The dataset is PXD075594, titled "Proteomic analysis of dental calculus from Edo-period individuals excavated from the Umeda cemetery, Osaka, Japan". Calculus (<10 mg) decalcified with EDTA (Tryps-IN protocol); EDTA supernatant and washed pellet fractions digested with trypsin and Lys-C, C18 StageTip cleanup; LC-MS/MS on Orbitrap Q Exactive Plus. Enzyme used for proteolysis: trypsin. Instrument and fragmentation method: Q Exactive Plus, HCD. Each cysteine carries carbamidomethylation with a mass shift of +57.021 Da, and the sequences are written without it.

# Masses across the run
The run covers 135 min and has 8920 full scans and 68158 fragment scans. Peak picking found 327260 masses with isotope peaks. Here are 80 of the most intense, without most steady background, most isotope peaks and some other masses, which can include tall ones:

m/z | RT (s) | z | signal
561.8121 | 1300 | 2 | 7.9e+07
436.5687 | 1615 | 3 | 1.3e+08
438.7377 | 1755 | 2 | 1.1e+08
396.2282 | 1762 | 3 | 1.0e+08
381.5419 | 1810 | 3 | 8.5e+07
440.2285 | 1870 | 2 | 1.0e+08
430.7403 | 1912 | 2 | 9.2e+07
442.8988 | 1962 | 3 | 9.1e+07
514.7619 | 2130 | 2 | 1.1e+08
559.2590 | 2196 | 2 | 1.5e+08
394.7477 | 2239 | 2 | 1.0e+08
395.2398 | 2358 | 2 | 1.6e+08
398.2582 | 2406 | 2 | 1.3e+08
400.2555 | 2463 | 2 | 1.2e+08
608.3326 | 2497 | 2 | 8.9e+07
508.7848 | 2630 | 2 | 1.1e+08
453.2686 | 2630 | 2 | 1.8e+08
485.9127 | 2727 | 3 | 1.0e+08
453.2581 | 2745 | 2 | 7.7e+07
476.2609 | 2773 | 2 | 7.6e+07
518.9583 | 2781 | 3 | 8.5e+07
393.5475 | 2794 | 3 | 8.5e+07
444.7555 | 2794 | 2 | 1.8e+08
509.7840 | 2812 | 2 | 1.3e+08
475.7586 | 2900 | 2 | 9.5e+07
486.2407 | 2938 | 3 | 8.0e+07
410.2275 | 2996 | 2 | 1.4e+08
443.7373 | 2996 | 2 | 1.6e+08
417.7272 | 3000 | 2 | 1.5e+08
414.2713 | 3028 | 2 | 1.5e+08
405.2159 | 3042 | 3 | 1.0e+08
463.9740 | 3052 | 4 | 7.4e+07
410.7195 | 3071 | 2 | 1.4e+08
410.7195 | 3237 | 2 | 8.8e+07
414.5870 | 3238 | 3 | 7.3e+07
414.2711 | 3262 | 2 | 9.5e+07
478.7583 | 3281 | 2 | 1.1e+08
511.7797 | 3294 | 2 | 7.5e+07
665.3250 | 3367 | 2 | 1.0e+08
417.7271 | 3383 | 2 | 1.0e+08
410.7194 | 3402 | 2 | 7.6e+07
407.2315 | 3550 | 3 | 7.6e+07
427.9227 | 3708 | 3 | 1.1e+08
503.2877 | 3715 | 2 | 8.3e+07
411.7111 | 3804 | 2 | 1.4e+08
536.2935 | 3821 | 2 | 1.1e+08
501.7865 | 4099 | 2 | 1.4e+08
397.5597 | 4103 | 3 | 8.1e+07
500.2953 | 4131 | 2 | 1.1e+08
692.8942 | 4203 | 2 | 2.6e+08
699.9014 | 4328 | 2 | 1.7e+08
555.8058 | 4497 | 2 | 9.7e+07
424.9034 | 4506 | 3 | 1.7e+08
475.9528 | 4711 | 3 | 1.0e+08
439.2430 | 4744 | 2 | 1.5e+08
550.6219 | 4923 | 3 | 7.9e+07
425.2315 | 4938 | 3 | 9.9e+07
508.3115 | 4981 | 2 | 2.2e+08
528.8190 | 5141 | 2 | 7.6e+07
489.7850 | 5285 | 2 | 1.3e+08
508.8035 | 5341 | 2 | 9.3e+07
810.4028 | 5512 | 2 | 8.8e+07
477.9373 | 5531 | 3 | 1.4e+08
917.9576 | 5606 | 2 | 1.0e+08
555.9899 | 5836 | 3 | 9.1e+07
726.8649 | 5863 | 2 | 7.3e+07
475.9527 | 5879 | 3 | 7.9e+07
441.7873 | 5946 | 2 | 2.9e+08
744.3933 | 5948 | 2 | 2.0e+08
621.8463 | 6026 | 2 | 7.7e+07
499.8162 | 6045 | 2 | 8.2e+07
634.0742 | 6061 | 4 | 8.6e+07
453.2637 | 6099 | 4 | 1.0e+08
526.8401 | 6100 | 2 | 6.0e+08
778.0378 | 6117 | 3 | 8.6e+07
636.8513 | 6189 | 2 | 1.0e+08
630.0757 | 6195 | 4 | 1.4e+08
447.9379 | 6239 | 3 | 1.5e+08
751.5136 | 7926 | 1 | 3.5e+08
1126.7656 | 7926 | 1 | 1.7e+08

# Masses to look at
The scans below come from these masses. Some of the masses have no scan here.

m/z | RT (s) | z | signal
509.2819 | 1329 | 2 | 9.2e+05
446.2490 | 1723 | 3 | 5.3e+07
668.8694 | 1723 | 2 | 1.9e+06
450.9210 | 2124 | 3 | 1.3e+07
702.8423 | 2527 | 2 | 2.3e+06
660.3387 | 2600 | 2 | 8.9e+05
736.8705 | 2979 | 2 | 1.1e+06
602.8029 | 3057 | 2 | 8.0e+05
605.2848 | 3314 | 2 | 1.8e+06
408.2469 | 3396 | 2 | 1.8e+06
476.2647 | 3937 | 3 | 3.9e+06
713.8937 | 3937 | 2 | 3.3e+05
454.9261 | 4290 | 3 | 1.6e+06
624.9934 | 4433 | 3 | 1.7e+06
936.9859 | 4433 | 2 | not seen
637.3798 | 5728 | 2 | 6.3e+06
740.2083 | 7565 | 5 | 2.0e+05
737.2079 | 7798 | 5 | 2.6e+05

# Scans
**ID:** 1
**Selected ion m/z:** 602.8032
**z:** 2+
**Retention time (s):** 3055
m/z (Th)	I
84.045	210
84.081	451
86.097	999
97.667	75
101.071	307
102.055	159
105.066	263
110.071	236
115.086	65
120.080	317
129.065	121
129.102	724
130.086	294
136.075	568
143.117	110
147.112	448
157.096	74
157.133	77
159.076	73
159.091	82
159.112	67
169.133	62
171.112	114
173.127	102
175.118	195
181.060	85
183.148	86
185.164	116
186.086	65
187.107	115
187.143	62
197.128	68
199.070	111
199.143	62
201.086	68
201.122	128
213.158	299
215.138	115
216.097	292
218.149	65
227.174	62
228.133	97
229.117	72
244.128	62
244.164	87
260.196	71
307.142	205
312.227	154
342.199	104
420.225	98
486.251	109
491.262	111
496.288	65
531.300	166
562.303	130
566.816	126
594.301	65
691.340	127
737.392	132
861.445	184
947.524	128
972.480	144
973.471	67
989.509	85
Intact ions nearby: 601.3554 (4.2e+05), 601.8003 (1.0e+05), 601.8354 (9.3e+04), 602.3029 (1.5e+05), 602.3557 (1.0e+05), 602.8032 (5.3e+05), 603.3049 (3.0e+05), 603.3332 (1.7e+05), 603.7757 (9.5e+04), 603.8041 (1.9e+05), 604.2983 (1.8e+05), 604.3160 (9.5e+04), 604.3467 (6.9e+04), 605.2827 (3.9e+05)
Assignment: SQQGLEAALCK
Probability correct: 0.99
Fragment annotation:
m/z 86.097: imm. L/I
m/z 129.102: y1-H2O
m/z 84.081: imm. K-NH3
m/z 147.112: y1
m/z 101.071: imm. Q
m/z 130.086: y1-NH3
m/z 216.097: b2
m/z 84.045: imm. E-H2O
m/z 307.142: y2
m/z 861.445: y8
m/z 102.055: imm. E
m/z 972.480: y9-NH3
m/z 562.303: y5
m/z 691.340: y6
m/z 199.070: b2-NH3
m/z 491.262: y4
m/z 486.251: y9-H2O++
m/z 420.225: y3
m/z 989.509: y9

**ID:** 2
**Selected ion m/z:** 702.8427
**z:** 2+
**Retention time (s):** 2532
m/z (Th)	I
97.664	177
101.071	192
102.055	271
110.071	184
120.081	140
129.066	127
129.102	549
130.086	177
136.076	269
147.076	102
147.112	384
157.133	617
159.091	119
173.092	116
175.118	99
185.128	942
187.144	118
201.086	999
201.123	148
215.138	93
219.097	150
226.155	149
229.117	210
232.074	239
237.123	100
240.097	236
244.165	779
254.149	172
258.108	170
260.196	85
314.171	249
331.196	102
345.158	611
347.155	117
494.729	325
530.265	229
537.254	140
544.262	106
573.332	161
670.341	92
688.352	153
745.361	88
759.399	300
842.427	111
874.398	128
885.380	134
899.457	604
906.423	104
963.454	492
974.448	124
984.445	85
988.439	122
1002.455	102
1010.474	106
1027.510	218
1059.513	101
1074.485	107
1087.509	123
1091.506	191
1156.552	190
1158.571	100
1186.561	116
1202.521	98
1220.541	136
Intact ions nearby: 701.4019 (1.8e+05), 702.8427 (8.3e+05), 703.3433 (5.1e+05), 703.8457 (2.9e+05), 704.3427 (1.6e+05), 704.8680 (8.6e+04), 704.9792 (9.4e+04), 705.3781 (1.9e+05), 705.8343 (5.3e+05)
Assignment: LAEQGM[Oxidation]ADRVVEA
Probability correct: 0.99
Fragment annotation:
m/z 201.086: y2-H2O
m/z 185.128: b2
m/z 157.133: a2
m/z 899.457: y9-CH4SO
m/z 963.454: y9
m/z 494.729: b9++
m/z 759.399: y7
m/z 102.055: imm. E
m/z 314.171: b3
m/z 1027.510: y10-CH4SO
m/z 101.071: imm. Q
m/z 1091.506: y10
m/z 1156.552: y11-CH4SO
m/z 573.332: y5
m/z 688.352: y6
m/z 219.097: y2
m/z 537.254: y10-H2O++
m/z 1220.541: y11
m/z 1087.509: b10
m/z 988.439: b9
m/z 842.427: y8-CH4SO
m/z 1074.485: y10-NH3
m/z 544.262: b10++
m/z 906.423: y8
m/z 670.341: y6-H2O

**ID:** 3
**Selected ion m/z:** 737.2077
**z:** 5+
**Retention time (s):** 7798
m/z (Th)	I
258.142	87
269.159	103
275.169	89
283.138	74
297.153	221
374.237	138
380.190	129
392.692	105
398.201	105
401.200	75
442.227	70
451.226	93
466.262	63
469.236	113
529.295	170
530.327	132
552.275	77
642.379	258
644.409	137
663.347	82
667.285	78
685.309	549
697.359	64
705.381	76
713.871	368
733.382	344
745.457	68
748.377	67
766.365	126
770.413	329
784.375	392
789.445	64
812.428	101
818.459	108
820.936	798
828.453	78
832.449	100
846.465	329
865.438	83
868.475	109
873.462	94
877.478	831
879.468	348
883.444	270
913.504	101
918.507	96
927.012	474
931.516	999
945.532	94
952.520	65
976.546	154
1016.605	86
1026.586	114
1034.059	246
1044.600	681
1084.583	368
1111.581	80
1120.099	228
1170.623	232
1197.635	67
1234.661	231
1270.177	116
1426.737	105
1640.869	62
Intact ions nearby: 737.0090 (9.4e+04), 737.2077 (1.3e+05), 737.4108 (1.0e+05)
Assignment: VVGFKLTGEIPAGATATDVVLTITEMLREHGVVQK at M+2
Probability correct: 0.99
Fragment annotation:
m/z 931.516: b9
m/z 877.478: y15++
m/z 820.936: y14++
m/z 1044.600: b10
m/z 927.012: y16++
m/z 713.871: y12++
m/z 1084.583: y19++
m/z 879.468: y25+++
m/z 770.413: y13++
m/z 1034.059: y18++
m/z 1170.623: y21++
m/z 1234.661: y23++
m/z 1120.099: y20++
m/z 297.153: internal-PAGA
m/z 976.546: y17++
m/z 374.237: y3
m/z 644.409: b6
m/z 530.327: y5
m/z 1270.177: y24++
m/z 1026.586: b10-H2O
m/z 469.236: internal-PAGATA
m/z 868.475: y15-H2O++
m/z 398.201: internal-PAGAT
m/z 1426.737: y12
m/z 812.428: y14-NH3++
m/z 913.504: b9-H2O
m/z 918.507: y16-NH3++
m/z 275.169: y2
m/z 258.142: y2-NH3
m/z 1016.605: a10
m/z 663.347: y11++
m/z 1111.581: y20-NH3++
m/z 401.200: internal-LTGE
m/z 745.457: b7
m/z 1197.635: y22-NH3++
m/z 952.520: y8
m/z 466.262: b9++
m/z 1640.869: y14

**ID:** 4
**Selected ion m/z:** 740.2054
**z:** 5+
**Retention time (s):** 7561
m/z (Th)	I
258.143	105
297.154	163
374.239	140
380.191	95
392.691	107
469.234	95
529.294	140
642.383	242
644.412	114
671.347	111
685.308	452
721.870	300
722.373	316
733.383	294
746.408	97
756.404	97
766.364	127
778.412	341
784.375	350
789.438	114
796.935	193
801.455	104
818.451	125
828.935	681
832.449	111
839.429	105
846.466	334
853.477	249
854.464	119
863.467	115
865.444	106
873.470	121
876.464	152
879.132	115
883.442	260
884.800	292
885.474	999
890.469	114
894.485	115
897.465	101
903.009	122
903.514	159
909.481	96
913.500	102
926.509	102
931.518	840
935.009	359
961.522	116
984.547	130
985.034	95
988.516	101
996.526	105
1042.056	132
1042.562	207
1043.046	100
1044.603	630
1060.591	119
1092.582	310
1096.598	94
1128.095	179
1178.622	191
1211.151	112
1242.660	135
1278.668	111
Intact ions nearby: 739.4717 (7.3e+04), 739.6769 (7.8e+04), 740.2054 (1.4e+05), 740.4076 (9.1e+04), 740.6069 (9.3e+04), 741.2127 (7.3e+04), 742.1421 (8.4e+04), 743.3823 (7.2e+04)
Assignment: VVGFKLTGEIPAGATATDVVLTITEM[Oxidation]LREHGVVQK at M+1
Probability correct: 0.90
Fragment annotation:
m/z 885.474: y15++
m/z 931.518: b9
m/z 828.935: y14++
m/z 1044.603: b10
m/z 935.009: y16++
m/z 778.412: y13++
m/z 722.373: y12++ M+1
m/z 1092.582: y19++
m/z 721.870: y12++
m/z 884.800: y25+++
m/z 853.477: y15-CH4SO++
m/z 1042.562: y18++ M+1
m/z 796.935: y14-CH4SO++
m/z 1178.622: y21++
m/z 1128.095: y20++
m/z 297.154: internal-PAGA
m/z 903.514: y16-CH4SO++ M+1
m/z 876.464: y15-H2O++
m/z 374.239: y3
m/z 1042.056: y18++
m/z 984.547: y17++
m/z 903.009: y16-CH4SO++
m/z 644.412: b6
m/z 671.347: y11++
m/z 258.143: y2-NH3
m/z 913.500: b9-H2O
m/z 746.408: y13-CH4SO++
m/z 469.234: internal-PAGATA

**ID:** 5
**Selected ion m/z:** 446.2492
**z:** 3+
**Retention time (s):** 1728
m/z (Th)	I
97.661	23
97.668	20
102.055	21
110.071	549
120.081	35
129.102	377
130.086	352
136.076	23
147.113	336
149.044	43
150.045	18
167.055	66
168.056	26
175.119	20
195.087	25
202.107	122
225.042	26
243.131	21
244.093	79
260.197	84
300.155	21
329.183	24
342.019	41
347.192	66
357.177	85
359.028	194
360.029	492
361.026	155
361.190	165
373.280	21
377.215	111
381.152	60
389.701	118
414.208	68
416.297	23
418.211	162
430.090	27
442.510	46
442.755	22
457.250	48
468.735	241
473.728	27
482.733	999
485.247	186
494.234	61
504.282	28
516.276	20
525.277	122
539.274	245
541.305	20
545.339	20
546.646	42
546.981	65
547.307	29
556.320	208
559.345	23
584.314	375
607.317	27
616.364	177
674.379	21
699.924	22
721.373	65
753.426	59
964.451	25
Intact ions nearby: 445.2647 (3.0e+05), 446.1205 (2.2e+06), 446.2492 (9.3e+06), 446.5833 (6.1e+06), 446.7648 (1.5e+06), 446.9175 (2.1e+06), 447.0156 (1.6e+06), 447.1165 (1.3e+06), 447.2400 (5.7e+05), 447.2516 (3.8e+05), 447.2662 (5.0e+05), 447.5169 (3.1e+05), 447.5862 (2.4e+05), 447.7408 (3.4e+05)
Assignment: GRAEAVHGGELLK
Probability correct: 0.99
Fragment annotation:
m/z 482.733: b10++
m/z 110.071: imm. H
m/z 129.102: y1-H2O
m/z 584.314: b6
m/z 130.086: y1-NH3
m/z 147.113: y1
m/z 539.274: b11++
m/z 556.320: a6
m/z 485.247: b5
m/z 616.364: y6
m/z 361.190: b7++
m/z 418.211: b9++
m/z 389.701: b8++
m/z 377.215: y7++
m/z 357.177: internal-GGEL
m/z 260.197: y2
m/z 244.093: internal-GGE
m/z 414.208: b4
m/z 721.373: b7
m/z 381.152: internal-HGGE
m/z 753.426: y7
m/z 457.250: a5
m/z 473.728: b10-H2O++
m/z 964.451: b10
m/z 195.087: internal-HG
m/z 559.345: y5
m/z 373.280: y3
m/z 243.131: internal-EL
m/z 102.055: imm. E
m/z 300.155: internal-EAV

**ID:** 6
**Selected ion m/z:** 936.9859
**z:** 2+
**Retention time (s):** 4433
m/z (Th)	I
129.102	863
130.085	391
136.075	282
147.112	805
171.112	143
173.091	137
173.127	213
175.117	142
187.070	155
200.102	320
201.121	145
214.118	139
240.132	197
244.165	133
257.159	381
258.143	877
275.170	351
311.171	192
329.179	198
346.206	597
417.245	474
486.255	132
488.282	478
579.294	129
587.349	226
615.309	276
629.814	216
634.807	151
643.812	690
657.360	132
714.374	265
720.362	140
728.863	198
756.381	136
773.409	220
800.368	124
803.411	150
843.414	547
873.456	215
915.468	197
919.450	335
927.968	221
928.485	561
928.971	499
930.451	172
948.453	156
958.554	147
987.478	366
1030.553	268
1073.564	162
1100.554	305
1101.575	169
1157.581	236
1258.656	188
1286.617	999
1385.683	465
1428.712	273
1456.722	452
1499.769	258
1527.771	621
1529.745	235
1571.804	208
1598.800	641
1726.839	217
Assignment: TVREEVESGLGEVAAAQK
Probability correct: 0.99
Fragment annotation:
m/z 1286.617: b12
m/z 258.143: y2-NH3
m/z 129.102: y1-H2O
m/z 147.112: y1
m/z 643.812: b12++
m/z 1598.800: b16
m/z 1527.771: b15
m/z 346.206: y3
m/z 928.485: prec-NH3++
m/z 843.414: b7
m/z 488.282: y5
m/z 417.245: y4
m/z 1385.683: b13
m/z 1456.722: b14
m/z 130.085: y1-NH3
m/z 257.159: y2-H2O
m/z 987.478: b9
m/z 275.170: y2
m/z 200.102: internal-AQ
m/z 1100.554: b10
m/z 615.309: b5
m/z 1030.553: y11
m/z 714.374: b6
m/z 1499.769: a15
m/z 1157.581: b11
m/z 587.349: y6
m/z 927.968: prec-H2O++
m/z 773.409: y8
m/z 1726.839: b17
m/z 173.127: a2
m/z 728.863: b14++
m/z 329.179: y3-NH3
m/z 1258.656: y13
m/z 930.451: b8
m/z 187.070: internal-GE
m/z 634.807: b12-H2O++
m/z 201.121: b2
m/z 171.112: internal-GL
m/z 720.362: b14-NH3++
m/z 214.118: internal-AAA
m/z 756.381: y8-NH3
m/z 579.294: b11++

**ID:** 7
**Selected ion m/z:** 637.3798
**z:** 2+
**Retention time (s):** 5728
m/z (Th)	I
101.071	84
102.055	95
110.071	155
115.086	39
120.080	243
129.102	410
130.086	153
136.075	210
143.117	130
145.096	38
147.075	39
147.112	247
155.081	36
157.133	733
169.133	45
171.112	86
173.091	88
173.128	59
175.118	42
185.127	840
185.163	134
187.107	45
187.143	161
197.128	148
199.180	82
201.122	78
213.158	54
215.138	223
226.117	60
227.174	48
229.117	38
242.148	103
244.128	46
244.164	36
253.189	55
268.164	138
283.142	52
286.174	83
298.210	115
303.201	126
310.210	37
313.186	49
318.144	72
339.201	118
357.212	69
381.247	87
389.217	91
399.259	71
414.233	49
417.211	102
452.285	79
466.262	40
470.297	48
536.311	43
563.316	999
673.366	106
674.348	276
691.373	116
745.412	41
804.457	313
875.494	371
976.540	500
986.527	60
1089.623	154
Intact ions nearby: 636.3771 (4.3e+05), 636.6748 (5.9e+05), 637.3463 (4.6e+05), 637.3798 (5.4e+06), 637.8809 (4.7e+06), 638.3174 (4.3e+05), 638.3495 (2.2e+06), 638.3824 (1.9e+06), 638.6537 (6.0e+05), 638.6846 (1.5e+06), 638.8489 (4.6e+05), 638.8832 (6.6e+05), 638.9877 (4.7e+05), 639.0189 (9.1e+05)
Assignment: ALLTALQPYGVK
Probability correct: 0.99
Fragment annotation:
m/z 563.316: y5
m/z 185.127: b2
m/z 157.133: a2
m/z 976.540: y9
m/z 129.102: y1-H2O
m/z 875.494: y8
m/z 804.457: y7
m/z 674.348: y6-NH3
m/z 147.112: y1
m/z 215.138: internal-LT
m/z 136.075: imm. Y
m/z 187.143: internal-LT-CO
m/z 1089.623: y10
m/z 130.086: y1-NH3
m/z 197.128: internal-LT-H2O
m/z 303.201: y3
m/z 339.201: internal-LQP
m/z 691.373: y6
m/z 298.210: b3
m/z 242.148: internal-LQ
m/z 417.211: internal-PYGV
m/z 173.091: internal-TA
m/z 381.247: b4-H2O
m/z 101.071: imm. Q
m/z 286.174: y3-NH3
m/z 199.180: internal-LL-CO
m/z 452.285: b5-H2O
m/z 318.144: internal-PYG
m/z 399.259: b4
m/z 226.117: internal-QP
m/z 414.233: internal-TALQ
m/z 313.186: internal-ALQ
m/z 227.174: internal-LL
m/z 470.297: b5
m/z 536.311: y10-H2O++
m/z 466.262: y4
m/z 145.096: internal-TA-CO
m/z 155.081: internal-TA-H2O

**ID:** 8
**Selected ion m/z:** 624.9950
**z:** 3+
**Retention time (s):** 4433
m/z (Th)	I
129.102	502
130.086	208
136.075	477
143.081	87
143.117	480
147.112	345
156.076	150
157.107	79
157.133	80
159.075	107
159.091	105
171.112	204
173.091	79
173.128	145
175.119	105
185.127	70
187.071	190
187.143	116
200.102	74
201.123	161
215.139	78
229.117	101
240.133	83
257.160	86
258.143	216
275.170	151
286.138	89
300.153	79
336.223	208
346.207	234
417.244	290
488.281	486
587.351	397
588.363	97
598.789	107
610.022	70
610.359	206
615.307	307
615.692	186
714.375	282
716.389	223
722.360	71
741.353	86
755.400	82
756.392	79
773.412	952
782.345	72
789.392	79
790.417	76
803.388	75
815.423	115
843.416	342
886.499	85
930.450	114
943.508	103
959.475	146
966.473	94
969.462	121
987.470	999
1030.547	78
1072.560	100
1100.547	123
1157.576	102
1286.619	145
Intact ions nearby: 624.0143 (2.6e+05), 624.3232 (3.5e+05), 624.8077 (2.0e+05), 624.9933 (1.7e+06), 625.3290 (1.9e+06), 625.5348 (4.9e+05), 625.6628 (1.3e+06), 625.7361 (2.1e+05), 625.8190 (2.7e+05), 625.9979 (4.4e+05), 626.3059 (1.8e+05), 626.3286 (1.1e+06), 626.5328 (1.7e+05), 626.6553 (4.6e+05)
The same neutral mass as scan 6, at another charge and at about the same time. The peaks in common include that scan's y1, y2, y3, y4, y5, y6, y8 and y11.
Assignment: TVREEVESGLGEVAAAQK
Probability correct: 0.99
Fragment annotation:
m/z 987.470: b9
m/z 773.412: y8
m/z 129.102: y1-H2O
m/z 488.281: y5
m/z 143.117: internal-GL-CO
m/z 587.351: y6
m/z 147.112: y1
m/z 843.416: b7
m/z 615.307: b5
m/z 417.244: y4
m/z 714.375: b6
m/z 346.207: y3
m/z 716.389: y7
m/z 258.143: y2-NH3
m/z 130.086: y1-NH3
m/z 171.112: internal-GL
m/z 187.071: internal-GE
m/z 201.123: b2
m/z 275.170: y2
m/z 959.475: a9
m/z 1286.619: b12
m/z 173.128: a2
m/z 1100.547: b10
m/z 969.462: b9-H2O
m/z 815.423: a7
m/z 930.450: b8
m/z 159.075: internal-GE-CO
m/z 943.508: y10
m/z 1157.576: b11
m/z 229.117: internal-EV
m/z 1072.560: a10
m/z 286.138: internal-GEV
m/z 143.081: internal-AA
m/z 257.160: y2-H2O
m/z 886.499: y9
m/z 755.400: y8-H2O
m/z 756.392: y8-NH3
m/z 300.153: internal-LGE
m/z 1030.547: y11
m/z 200.102: internal-AQ

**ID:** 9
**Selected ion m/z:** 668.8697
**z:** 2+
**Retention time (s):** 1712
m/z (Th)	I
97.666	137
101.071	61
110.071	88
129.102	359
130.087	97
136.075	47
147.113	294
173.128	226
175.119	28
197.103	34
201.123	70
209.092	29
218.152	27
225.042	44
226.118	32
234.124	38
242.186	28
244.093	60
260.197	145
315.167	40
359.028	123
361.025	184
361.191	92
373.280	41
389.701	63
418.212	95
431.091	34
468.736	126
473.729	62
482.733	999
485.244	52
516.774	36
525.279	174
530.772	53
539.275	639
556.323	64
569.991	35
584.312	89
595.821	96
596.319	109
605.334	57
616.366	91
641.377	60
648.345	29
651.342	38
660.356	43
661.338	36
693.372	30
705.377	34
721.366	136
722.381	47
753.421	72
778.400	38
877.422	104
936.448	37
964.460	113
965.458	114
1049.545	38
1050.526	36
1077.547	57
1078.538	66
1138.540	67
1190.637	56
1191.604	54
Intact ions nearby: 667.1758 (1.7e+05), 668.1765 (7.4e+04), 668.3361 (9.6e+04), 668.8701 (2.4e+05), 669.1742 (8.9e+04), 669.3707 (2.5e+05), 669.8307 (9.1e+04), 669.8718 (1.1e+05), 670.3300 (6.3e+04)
Same neutral mass as scan 5, at another charge and at about the same time. Shared peaks include scan 5's b10, b10++, b11++, y1, y2, y3, y6 and y7.
Assignment: GRAEAVHGGELLK
Probability correct: 0.99
Fragment annotation:
m/z 482.733: b10++
m/z 539.275: b11++
m/z 129.102: y1-H2O
m/z 147.113: y1
m/z 260.197: y2
m/z 721.366: b7
m/z 965.458: b10 M+1
m/z 964.460: b10
m/z 596.319: b12++ M+1
m/z 130.087: y1-NH3
m/z 595.821: b12++
m/z 418.212: b9++
m/z 361.191: b7++
m/z 616.366: y6
m/z 584.312: b6
m/z 110.071: imm. H
m/z 753.421: y7
m/z 556.323: a6
m/z 389.701: b8++
m/z 473.729: b10-H2O++
m/z 244.093: internal-GGE
m/z 1077.547: b11
m/z 1190.637: b12
m/z 485.244: b5
m/z 660.356: prec-NH3++
m/z 373.280: y3
m/z 1049.545: a11
m/z 778.400: b8
m/z 197.103: b2-NH3
m/z 242.186: y2-H2O

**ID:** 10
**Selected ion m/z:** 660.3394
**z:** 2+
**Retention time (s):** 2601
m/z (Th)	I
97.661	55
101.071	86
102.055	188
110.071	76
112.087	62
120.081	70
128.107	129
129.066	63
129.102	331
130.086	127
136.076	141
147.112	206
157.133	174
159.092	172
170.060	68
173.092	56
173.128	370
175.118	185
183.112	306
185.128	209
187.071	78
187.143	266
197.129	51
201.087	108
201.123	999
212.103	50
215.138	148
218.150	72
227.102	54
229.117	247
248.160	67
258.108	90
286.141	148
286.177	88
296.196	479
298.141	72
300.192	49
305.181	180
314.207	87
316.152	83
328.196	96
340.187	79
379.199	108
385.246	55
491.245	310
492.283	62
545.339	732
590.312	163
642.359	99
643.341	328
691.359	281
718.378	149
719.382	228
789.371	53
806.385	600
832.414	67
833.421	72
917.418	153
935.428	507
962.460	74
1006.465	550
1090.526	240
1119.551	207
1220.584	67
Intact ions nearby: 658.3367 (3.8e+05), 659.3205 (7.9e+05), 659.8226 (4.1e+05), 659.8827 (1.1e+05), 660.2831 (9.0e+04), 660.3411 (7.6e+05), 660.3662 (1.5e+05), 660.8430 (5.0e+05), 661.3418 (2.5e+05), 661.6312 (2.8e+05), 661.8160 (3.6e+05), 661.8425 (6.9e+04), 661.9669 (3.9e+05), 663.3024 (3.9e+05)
Assignment: VTLAEDTVGESAK
Probability correct: 0.99
Fragment annotation:
m/z 201.123: b2
m/z 806.385: y8
m/z 1006.465: y10
m/z 935.428: y9
m/z 296.196: b3-H2O
m/z 173.128: a2
m/z 129.102: y1-H2O
m/z 491.245: y5
m/z 183.112: b2-H2O
m/z 691.359: y7
m/z 187.143: internal-TL-CO
m/z 185.128: internal-LA
m/z 1119.551: y11
m/z 147.112: y1
m/z 102.055: imm. E
m/z 305.181: y3
m/z 157.133: internal-LA-CO
m/z 590.312: y6
m/z 917.418: y9-H2O
m/z 286.141: internal-VGE
m/z 215.138: internal-TL
m/z 130.086: y1-NH3
m/z 201.087: internal-AE
m/z 286.177: internal-TLA
m/z 314.207: b3
m/z 187.071: internal-GE
m/z 218.150: y2
m/z 173.092: internal-AE-CO
m/z 385.246: b4
m/z 197.129: internal-TL-H2O

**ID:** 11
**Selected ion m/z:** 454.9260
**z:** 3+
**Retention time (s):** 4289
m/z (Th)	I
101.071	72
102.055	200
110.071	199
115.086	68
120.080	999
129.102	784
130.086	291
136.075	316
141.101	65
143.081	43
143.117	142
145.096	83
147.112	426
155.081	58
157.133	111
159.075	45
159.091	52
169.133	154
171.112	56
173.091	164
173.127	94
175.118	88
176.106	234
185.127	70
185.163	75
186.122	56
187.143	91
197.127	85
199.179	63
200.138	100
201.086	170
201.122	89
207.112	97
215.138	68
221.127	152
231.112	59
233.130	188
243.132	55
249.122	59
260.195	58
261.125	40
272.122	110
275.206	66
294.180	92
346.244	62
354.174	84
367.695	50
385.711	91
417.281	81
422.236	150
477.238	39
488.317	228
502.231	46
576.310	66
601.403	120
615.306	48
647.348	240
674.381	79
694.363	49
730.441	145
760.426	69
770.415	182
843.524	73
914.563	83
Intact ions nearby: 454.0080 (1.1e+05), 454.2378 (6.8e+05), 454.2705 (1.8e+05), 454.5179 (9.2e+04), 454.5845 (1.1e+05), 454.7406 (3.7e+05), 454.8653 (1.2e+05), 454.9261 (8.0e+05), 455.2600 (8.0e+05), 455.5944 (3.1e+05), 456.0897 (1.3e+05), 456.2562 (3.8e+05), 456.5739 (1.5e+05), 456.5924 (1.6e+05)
Assignment: FTAEALEIAAAKK
Probability correct: 0.99
Fragment annotation:
m/z 120.080: imm. F
m/z 129.102: y1-H2O
m/z 147.112: y1
m/z 130.086: y1-NH3
m/z 488.317: y5
m/z 102.055: imm. E
m/z 221.127: a2
m/z 730.441: y7
m/z 601.403: y6
m/z 272.122: internal-AEA
m/z 914.563: y9
m/z 417.281: y4
m/z 843.524: y8
m/z 275.206: y2
m/z 346.244: y3
m/z 249.122: b2
m/z 231.112: b2-H2O
m/z 615.306: b6-H2O
m/z 502.231: b5-H2O

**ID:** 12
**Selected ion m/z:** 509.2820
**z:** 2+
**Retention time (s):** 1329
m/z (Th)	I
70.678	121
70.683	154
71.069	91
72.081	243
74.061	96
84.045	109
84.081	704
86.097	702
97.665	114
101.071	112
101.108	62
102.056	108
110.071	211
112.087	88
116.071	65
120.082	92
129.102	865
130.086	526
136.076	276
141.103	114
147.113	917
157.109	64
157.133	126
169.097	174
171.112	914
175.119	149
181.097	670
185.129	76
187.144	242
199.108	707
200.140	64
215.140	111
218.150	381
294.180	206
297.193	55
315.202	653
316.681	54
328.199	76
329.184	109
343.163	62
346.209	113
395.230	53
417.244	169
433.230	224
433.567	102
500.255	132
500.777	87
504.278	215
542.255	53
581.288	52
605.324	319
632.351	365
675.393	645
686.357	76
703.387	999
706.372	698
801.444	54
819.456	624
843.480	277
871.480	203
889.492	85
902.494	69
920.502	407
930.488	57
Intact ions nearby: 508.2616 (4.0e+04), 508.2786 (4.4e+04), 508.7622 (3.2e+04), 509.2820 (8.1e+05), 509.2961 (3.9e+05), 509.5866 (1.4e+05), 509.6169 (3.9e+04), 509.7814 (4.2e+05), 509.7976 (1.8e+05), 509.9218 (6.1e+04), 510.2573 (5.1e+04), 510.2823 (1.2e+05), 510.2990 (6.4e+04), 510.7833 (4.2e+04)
Assignment: PTLTTSAQAK
Probability correct: 0.99
Fragment annotation:
m/z 147.113: y1
m/z 171.112: a2
m/z 129.102: y1-H2O
m/z 199.108: b2
m/z 84.081: imm. K-NH3
m/z 86.097: imm. L/I
m/z 706.372: y7
m/z 181.097: b2-H2O
m/z 819.456: y8
m/z 130.086: y1-NH3
m/z 920.502: y9
m/z 218.150: y2
m/z 605.324: y6
m/z 187.144: internal-TL-CO
m/z 504.278: y5
m/z 294.180: b3-H2O
m/z 417.244: y4
m/z 346.209: y3
m/z 101.071: imm. Q
m/z 215.140: internal-TL
m/z 329.184: y3-NH3
m/z 84.045: imm. Q-NH3
m/z 74.061: imm. T
m/z 328.199: y3-H2O
m/z 902.494: y9-H2O
m/z 200.140: y2-H2O
m/z 101.108: imm. K
m/z 801.444: y8-H2O
m/z 395.230: b4-H2O

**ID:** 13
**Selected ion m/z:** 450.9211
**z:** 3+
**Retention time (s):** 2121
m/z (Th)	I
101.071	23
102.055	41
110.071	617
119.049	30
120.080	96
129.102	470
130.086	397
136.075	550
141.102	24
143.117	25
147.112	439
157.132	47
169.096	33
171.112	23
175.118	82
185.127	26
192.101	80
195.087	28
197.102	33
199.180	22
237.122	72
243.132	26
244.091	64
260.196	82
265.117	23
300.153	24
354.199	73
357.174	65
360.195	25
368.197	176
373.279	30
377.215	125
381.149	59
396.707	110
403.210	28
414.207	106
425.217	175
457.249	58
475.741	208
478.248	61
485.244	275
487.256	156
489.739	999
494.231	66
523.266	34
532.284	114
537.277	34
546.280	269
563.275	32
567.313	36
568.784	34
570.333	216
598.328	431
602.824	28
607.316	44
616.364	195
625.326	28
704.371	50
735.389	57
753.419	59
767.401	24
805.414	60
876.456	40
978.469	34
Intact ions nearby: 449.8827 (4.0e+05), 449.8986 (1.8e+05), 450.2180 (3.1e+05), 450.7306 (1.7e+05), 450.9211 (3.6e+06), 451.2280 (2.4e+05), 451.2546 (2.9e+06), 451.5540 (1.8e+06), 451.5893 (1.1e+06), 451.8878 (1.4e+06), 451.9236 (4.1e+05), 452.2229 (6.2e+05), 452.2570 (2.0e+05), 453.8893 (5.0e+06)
Assignment: no confident match

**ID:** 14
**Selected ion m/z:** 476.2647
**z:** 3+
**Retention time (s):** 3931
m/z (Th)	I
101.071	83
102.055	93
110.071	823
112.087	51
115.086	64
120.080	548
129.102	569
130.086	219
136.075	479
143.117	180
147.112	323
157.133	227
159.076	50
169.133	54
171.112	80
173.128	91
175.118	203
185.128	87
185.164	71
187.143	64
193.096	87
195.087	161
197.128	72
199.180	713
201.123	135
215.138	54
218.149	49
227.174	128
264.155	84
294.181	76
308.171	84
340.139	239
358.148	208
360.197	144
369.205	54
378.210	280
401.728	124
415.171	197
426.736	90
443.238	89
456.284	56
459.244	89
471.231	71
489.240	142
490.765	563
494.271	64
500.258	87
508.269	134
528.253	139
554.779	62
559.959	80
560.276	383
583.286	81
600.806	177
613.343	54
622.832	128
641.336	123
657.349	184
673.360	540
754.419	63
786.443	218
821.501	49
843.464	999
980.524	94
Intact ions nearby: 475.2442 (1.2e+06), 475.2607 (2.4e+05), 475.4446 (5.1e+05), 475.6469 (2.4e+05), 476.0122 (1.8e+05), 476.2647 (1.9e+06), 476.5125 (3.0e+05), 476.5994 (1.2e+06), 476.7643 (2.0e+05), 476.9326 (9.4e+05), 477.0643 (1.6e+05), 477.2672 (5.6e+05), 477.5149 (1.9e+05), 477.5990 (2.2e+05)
Assignment: IIGYHGILAENAR
Probability correct: 0.99
Fragment annotation:
m/z 843.464: y8
m/z 110.071: imm. H
m/z 199.180: a2
m/z 490.765: y9++
m/z 673.360: y6
m/z 136.075: imm. Y
m/z 560.276: y5
m/z 157.133: internal-LA-CO
m/z 786.443: y7
m/z 358.148: internal-GYH
m/z 175.118: y1
m/z 415.171: internal-GYHG
m/z 657.349: y12++
m/z 143.117: internal-IG-CO
m/z 600.806: y11++
m/z 195.087: internal-HG
m/z 360.197: y3
m/z 489.240: y4
m/z 227.174: b2
m/z 641.336: b6
m/z 980.524: y9
m/z 102.055: imm. E
m/z 185.128: internal-LA
m/z 308.171: internal-HGI
m/z 171.112: internal-IG
m/z 471.231: y4-H2O
m/z 754.419: b7
m/z 613.343: a6
m/z 112.087: imm. R-NH3

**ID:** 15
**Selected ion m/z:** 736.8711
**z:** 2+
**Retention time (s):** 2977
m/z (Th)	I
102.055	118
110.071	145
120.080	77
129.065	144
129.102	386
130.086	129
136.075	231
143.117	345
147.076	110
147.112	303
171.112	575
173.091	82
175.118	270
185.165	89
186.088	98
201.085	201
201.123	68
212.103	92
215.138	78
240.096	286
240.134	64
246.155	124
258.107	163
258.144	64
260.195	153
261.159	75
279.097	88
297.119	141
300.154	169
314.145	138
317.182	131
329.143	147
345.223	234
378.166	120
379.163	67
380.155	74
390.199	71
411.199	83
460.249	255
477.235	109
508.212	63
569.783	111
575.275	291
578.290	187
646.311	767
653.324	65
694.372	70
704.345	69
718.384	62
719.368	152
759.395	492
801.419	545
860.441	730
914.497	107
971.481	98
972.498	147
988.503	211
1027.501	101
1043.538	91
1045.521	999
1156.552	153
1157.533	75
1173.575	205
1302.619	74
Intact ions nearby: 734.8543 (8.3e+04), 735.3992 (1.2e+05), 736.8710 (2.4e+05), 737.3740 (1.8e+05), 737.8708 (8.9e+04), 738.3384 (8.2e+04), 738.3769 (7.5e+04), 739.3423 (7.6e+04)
Assignment: VAEQGQTLADDVAR
Probability correct: 0.99
Fragment annotation:
m/z 1045.521: y10
m/z 646.311: y6
m/z 860.441: y8
m/z 171.112: b2
m/z 759.395: y7
m/z 143.117: a2
m/z 575.275: y5
m/z 240.096: internal-EQ-H2O
m/z 175.118: y1
m/z 460.249: y4
m/z 345.223: y3
m/z 988.503: y9
m/z 1173.575: y11
m/z 201.085: internal-AE
m/z 578.290: y11-H2O++
m/z 300.154: b3
m/z 258.107: internal-EQ
m/z 1156.552: y11-NH3
m/z 329.143: internal-AEQ
m/z 314.145: internal-QGQ
m/z 246.155: y2
m/z 102.055: imm. E
m/z 1027.501: y10-H2O
m/z 971.481: y9-NH3
m/z 186.088: internal-QG
m/z 173.091: internal-AE-CO
m/z 215.138: internal-TL
m/z 1302.619: y12

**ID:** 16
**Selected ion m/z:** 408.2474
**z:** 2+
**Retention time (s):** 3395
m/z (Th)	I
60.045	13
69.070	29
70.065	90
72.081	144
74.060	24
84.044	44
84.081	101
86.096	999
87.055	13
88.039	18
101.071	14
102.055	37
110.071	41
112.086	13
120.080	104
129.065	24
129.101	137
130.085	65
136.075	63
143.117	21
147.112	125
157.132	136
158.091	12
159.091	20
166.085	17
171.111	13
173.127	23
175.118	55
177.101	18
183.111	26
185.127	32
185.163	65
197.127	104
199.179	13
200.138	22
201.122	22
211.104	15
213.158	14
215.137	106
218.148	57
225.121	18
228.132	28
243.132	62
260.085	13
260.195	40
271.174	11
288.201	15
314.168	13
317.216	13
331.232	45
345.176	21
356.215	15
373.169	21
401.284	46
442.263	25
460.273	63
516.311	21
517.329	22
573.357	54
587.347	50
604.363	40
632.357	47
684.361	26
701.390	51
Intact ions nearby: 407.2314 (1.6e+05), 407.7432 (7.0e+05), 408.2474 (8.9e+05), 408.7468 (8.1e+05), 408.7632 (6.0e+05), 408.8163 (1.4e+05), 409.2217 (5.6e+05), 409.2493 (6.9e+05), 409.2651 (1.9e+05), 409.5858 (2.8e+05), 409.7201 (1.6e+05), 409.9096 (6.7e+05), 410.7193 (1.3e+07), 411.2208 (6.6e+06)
Assignment: unknown

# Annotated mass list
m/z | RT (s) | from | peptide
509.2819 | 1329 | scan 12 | PTLTTSAQAK
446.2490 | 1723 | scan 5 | GRAEAVHGGELLK
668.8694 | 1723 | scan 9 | GRAEAVHGGELLK
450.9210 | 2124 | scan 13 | no label
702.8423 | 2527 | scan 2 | LAEQGM[Oxidation]ADRVVEA
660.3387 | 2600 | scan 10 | VTLAEDTVGESAK
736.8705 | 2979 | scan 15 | VAEQGQTLADDVAR
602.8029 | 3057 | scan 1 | SQQGLEAALCK
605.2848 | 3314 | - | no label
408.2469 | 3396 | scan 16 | no label
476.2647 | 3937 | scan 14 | IIGYHGILAENAR
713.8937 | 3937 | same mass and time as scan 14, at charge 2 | IIGYHGILAENAR
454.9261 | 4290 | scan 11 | FTAEALEIAAAKK
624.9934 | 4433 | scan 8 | TVREEVESGLGEVAAAQK
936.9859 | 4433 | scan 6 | TVREEVESGLGEVAAAQK
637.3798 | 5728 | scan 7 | ALLTALQPYGVK
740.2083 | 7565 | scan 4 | VVGFKLTGEIPAGATATDVVLTITEM[Oxidation]LREHGVVQK at M+1
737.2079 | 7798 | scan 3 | VVGFKLTGEIPAGATATDVVLTITEMLREHGVVQK at M+2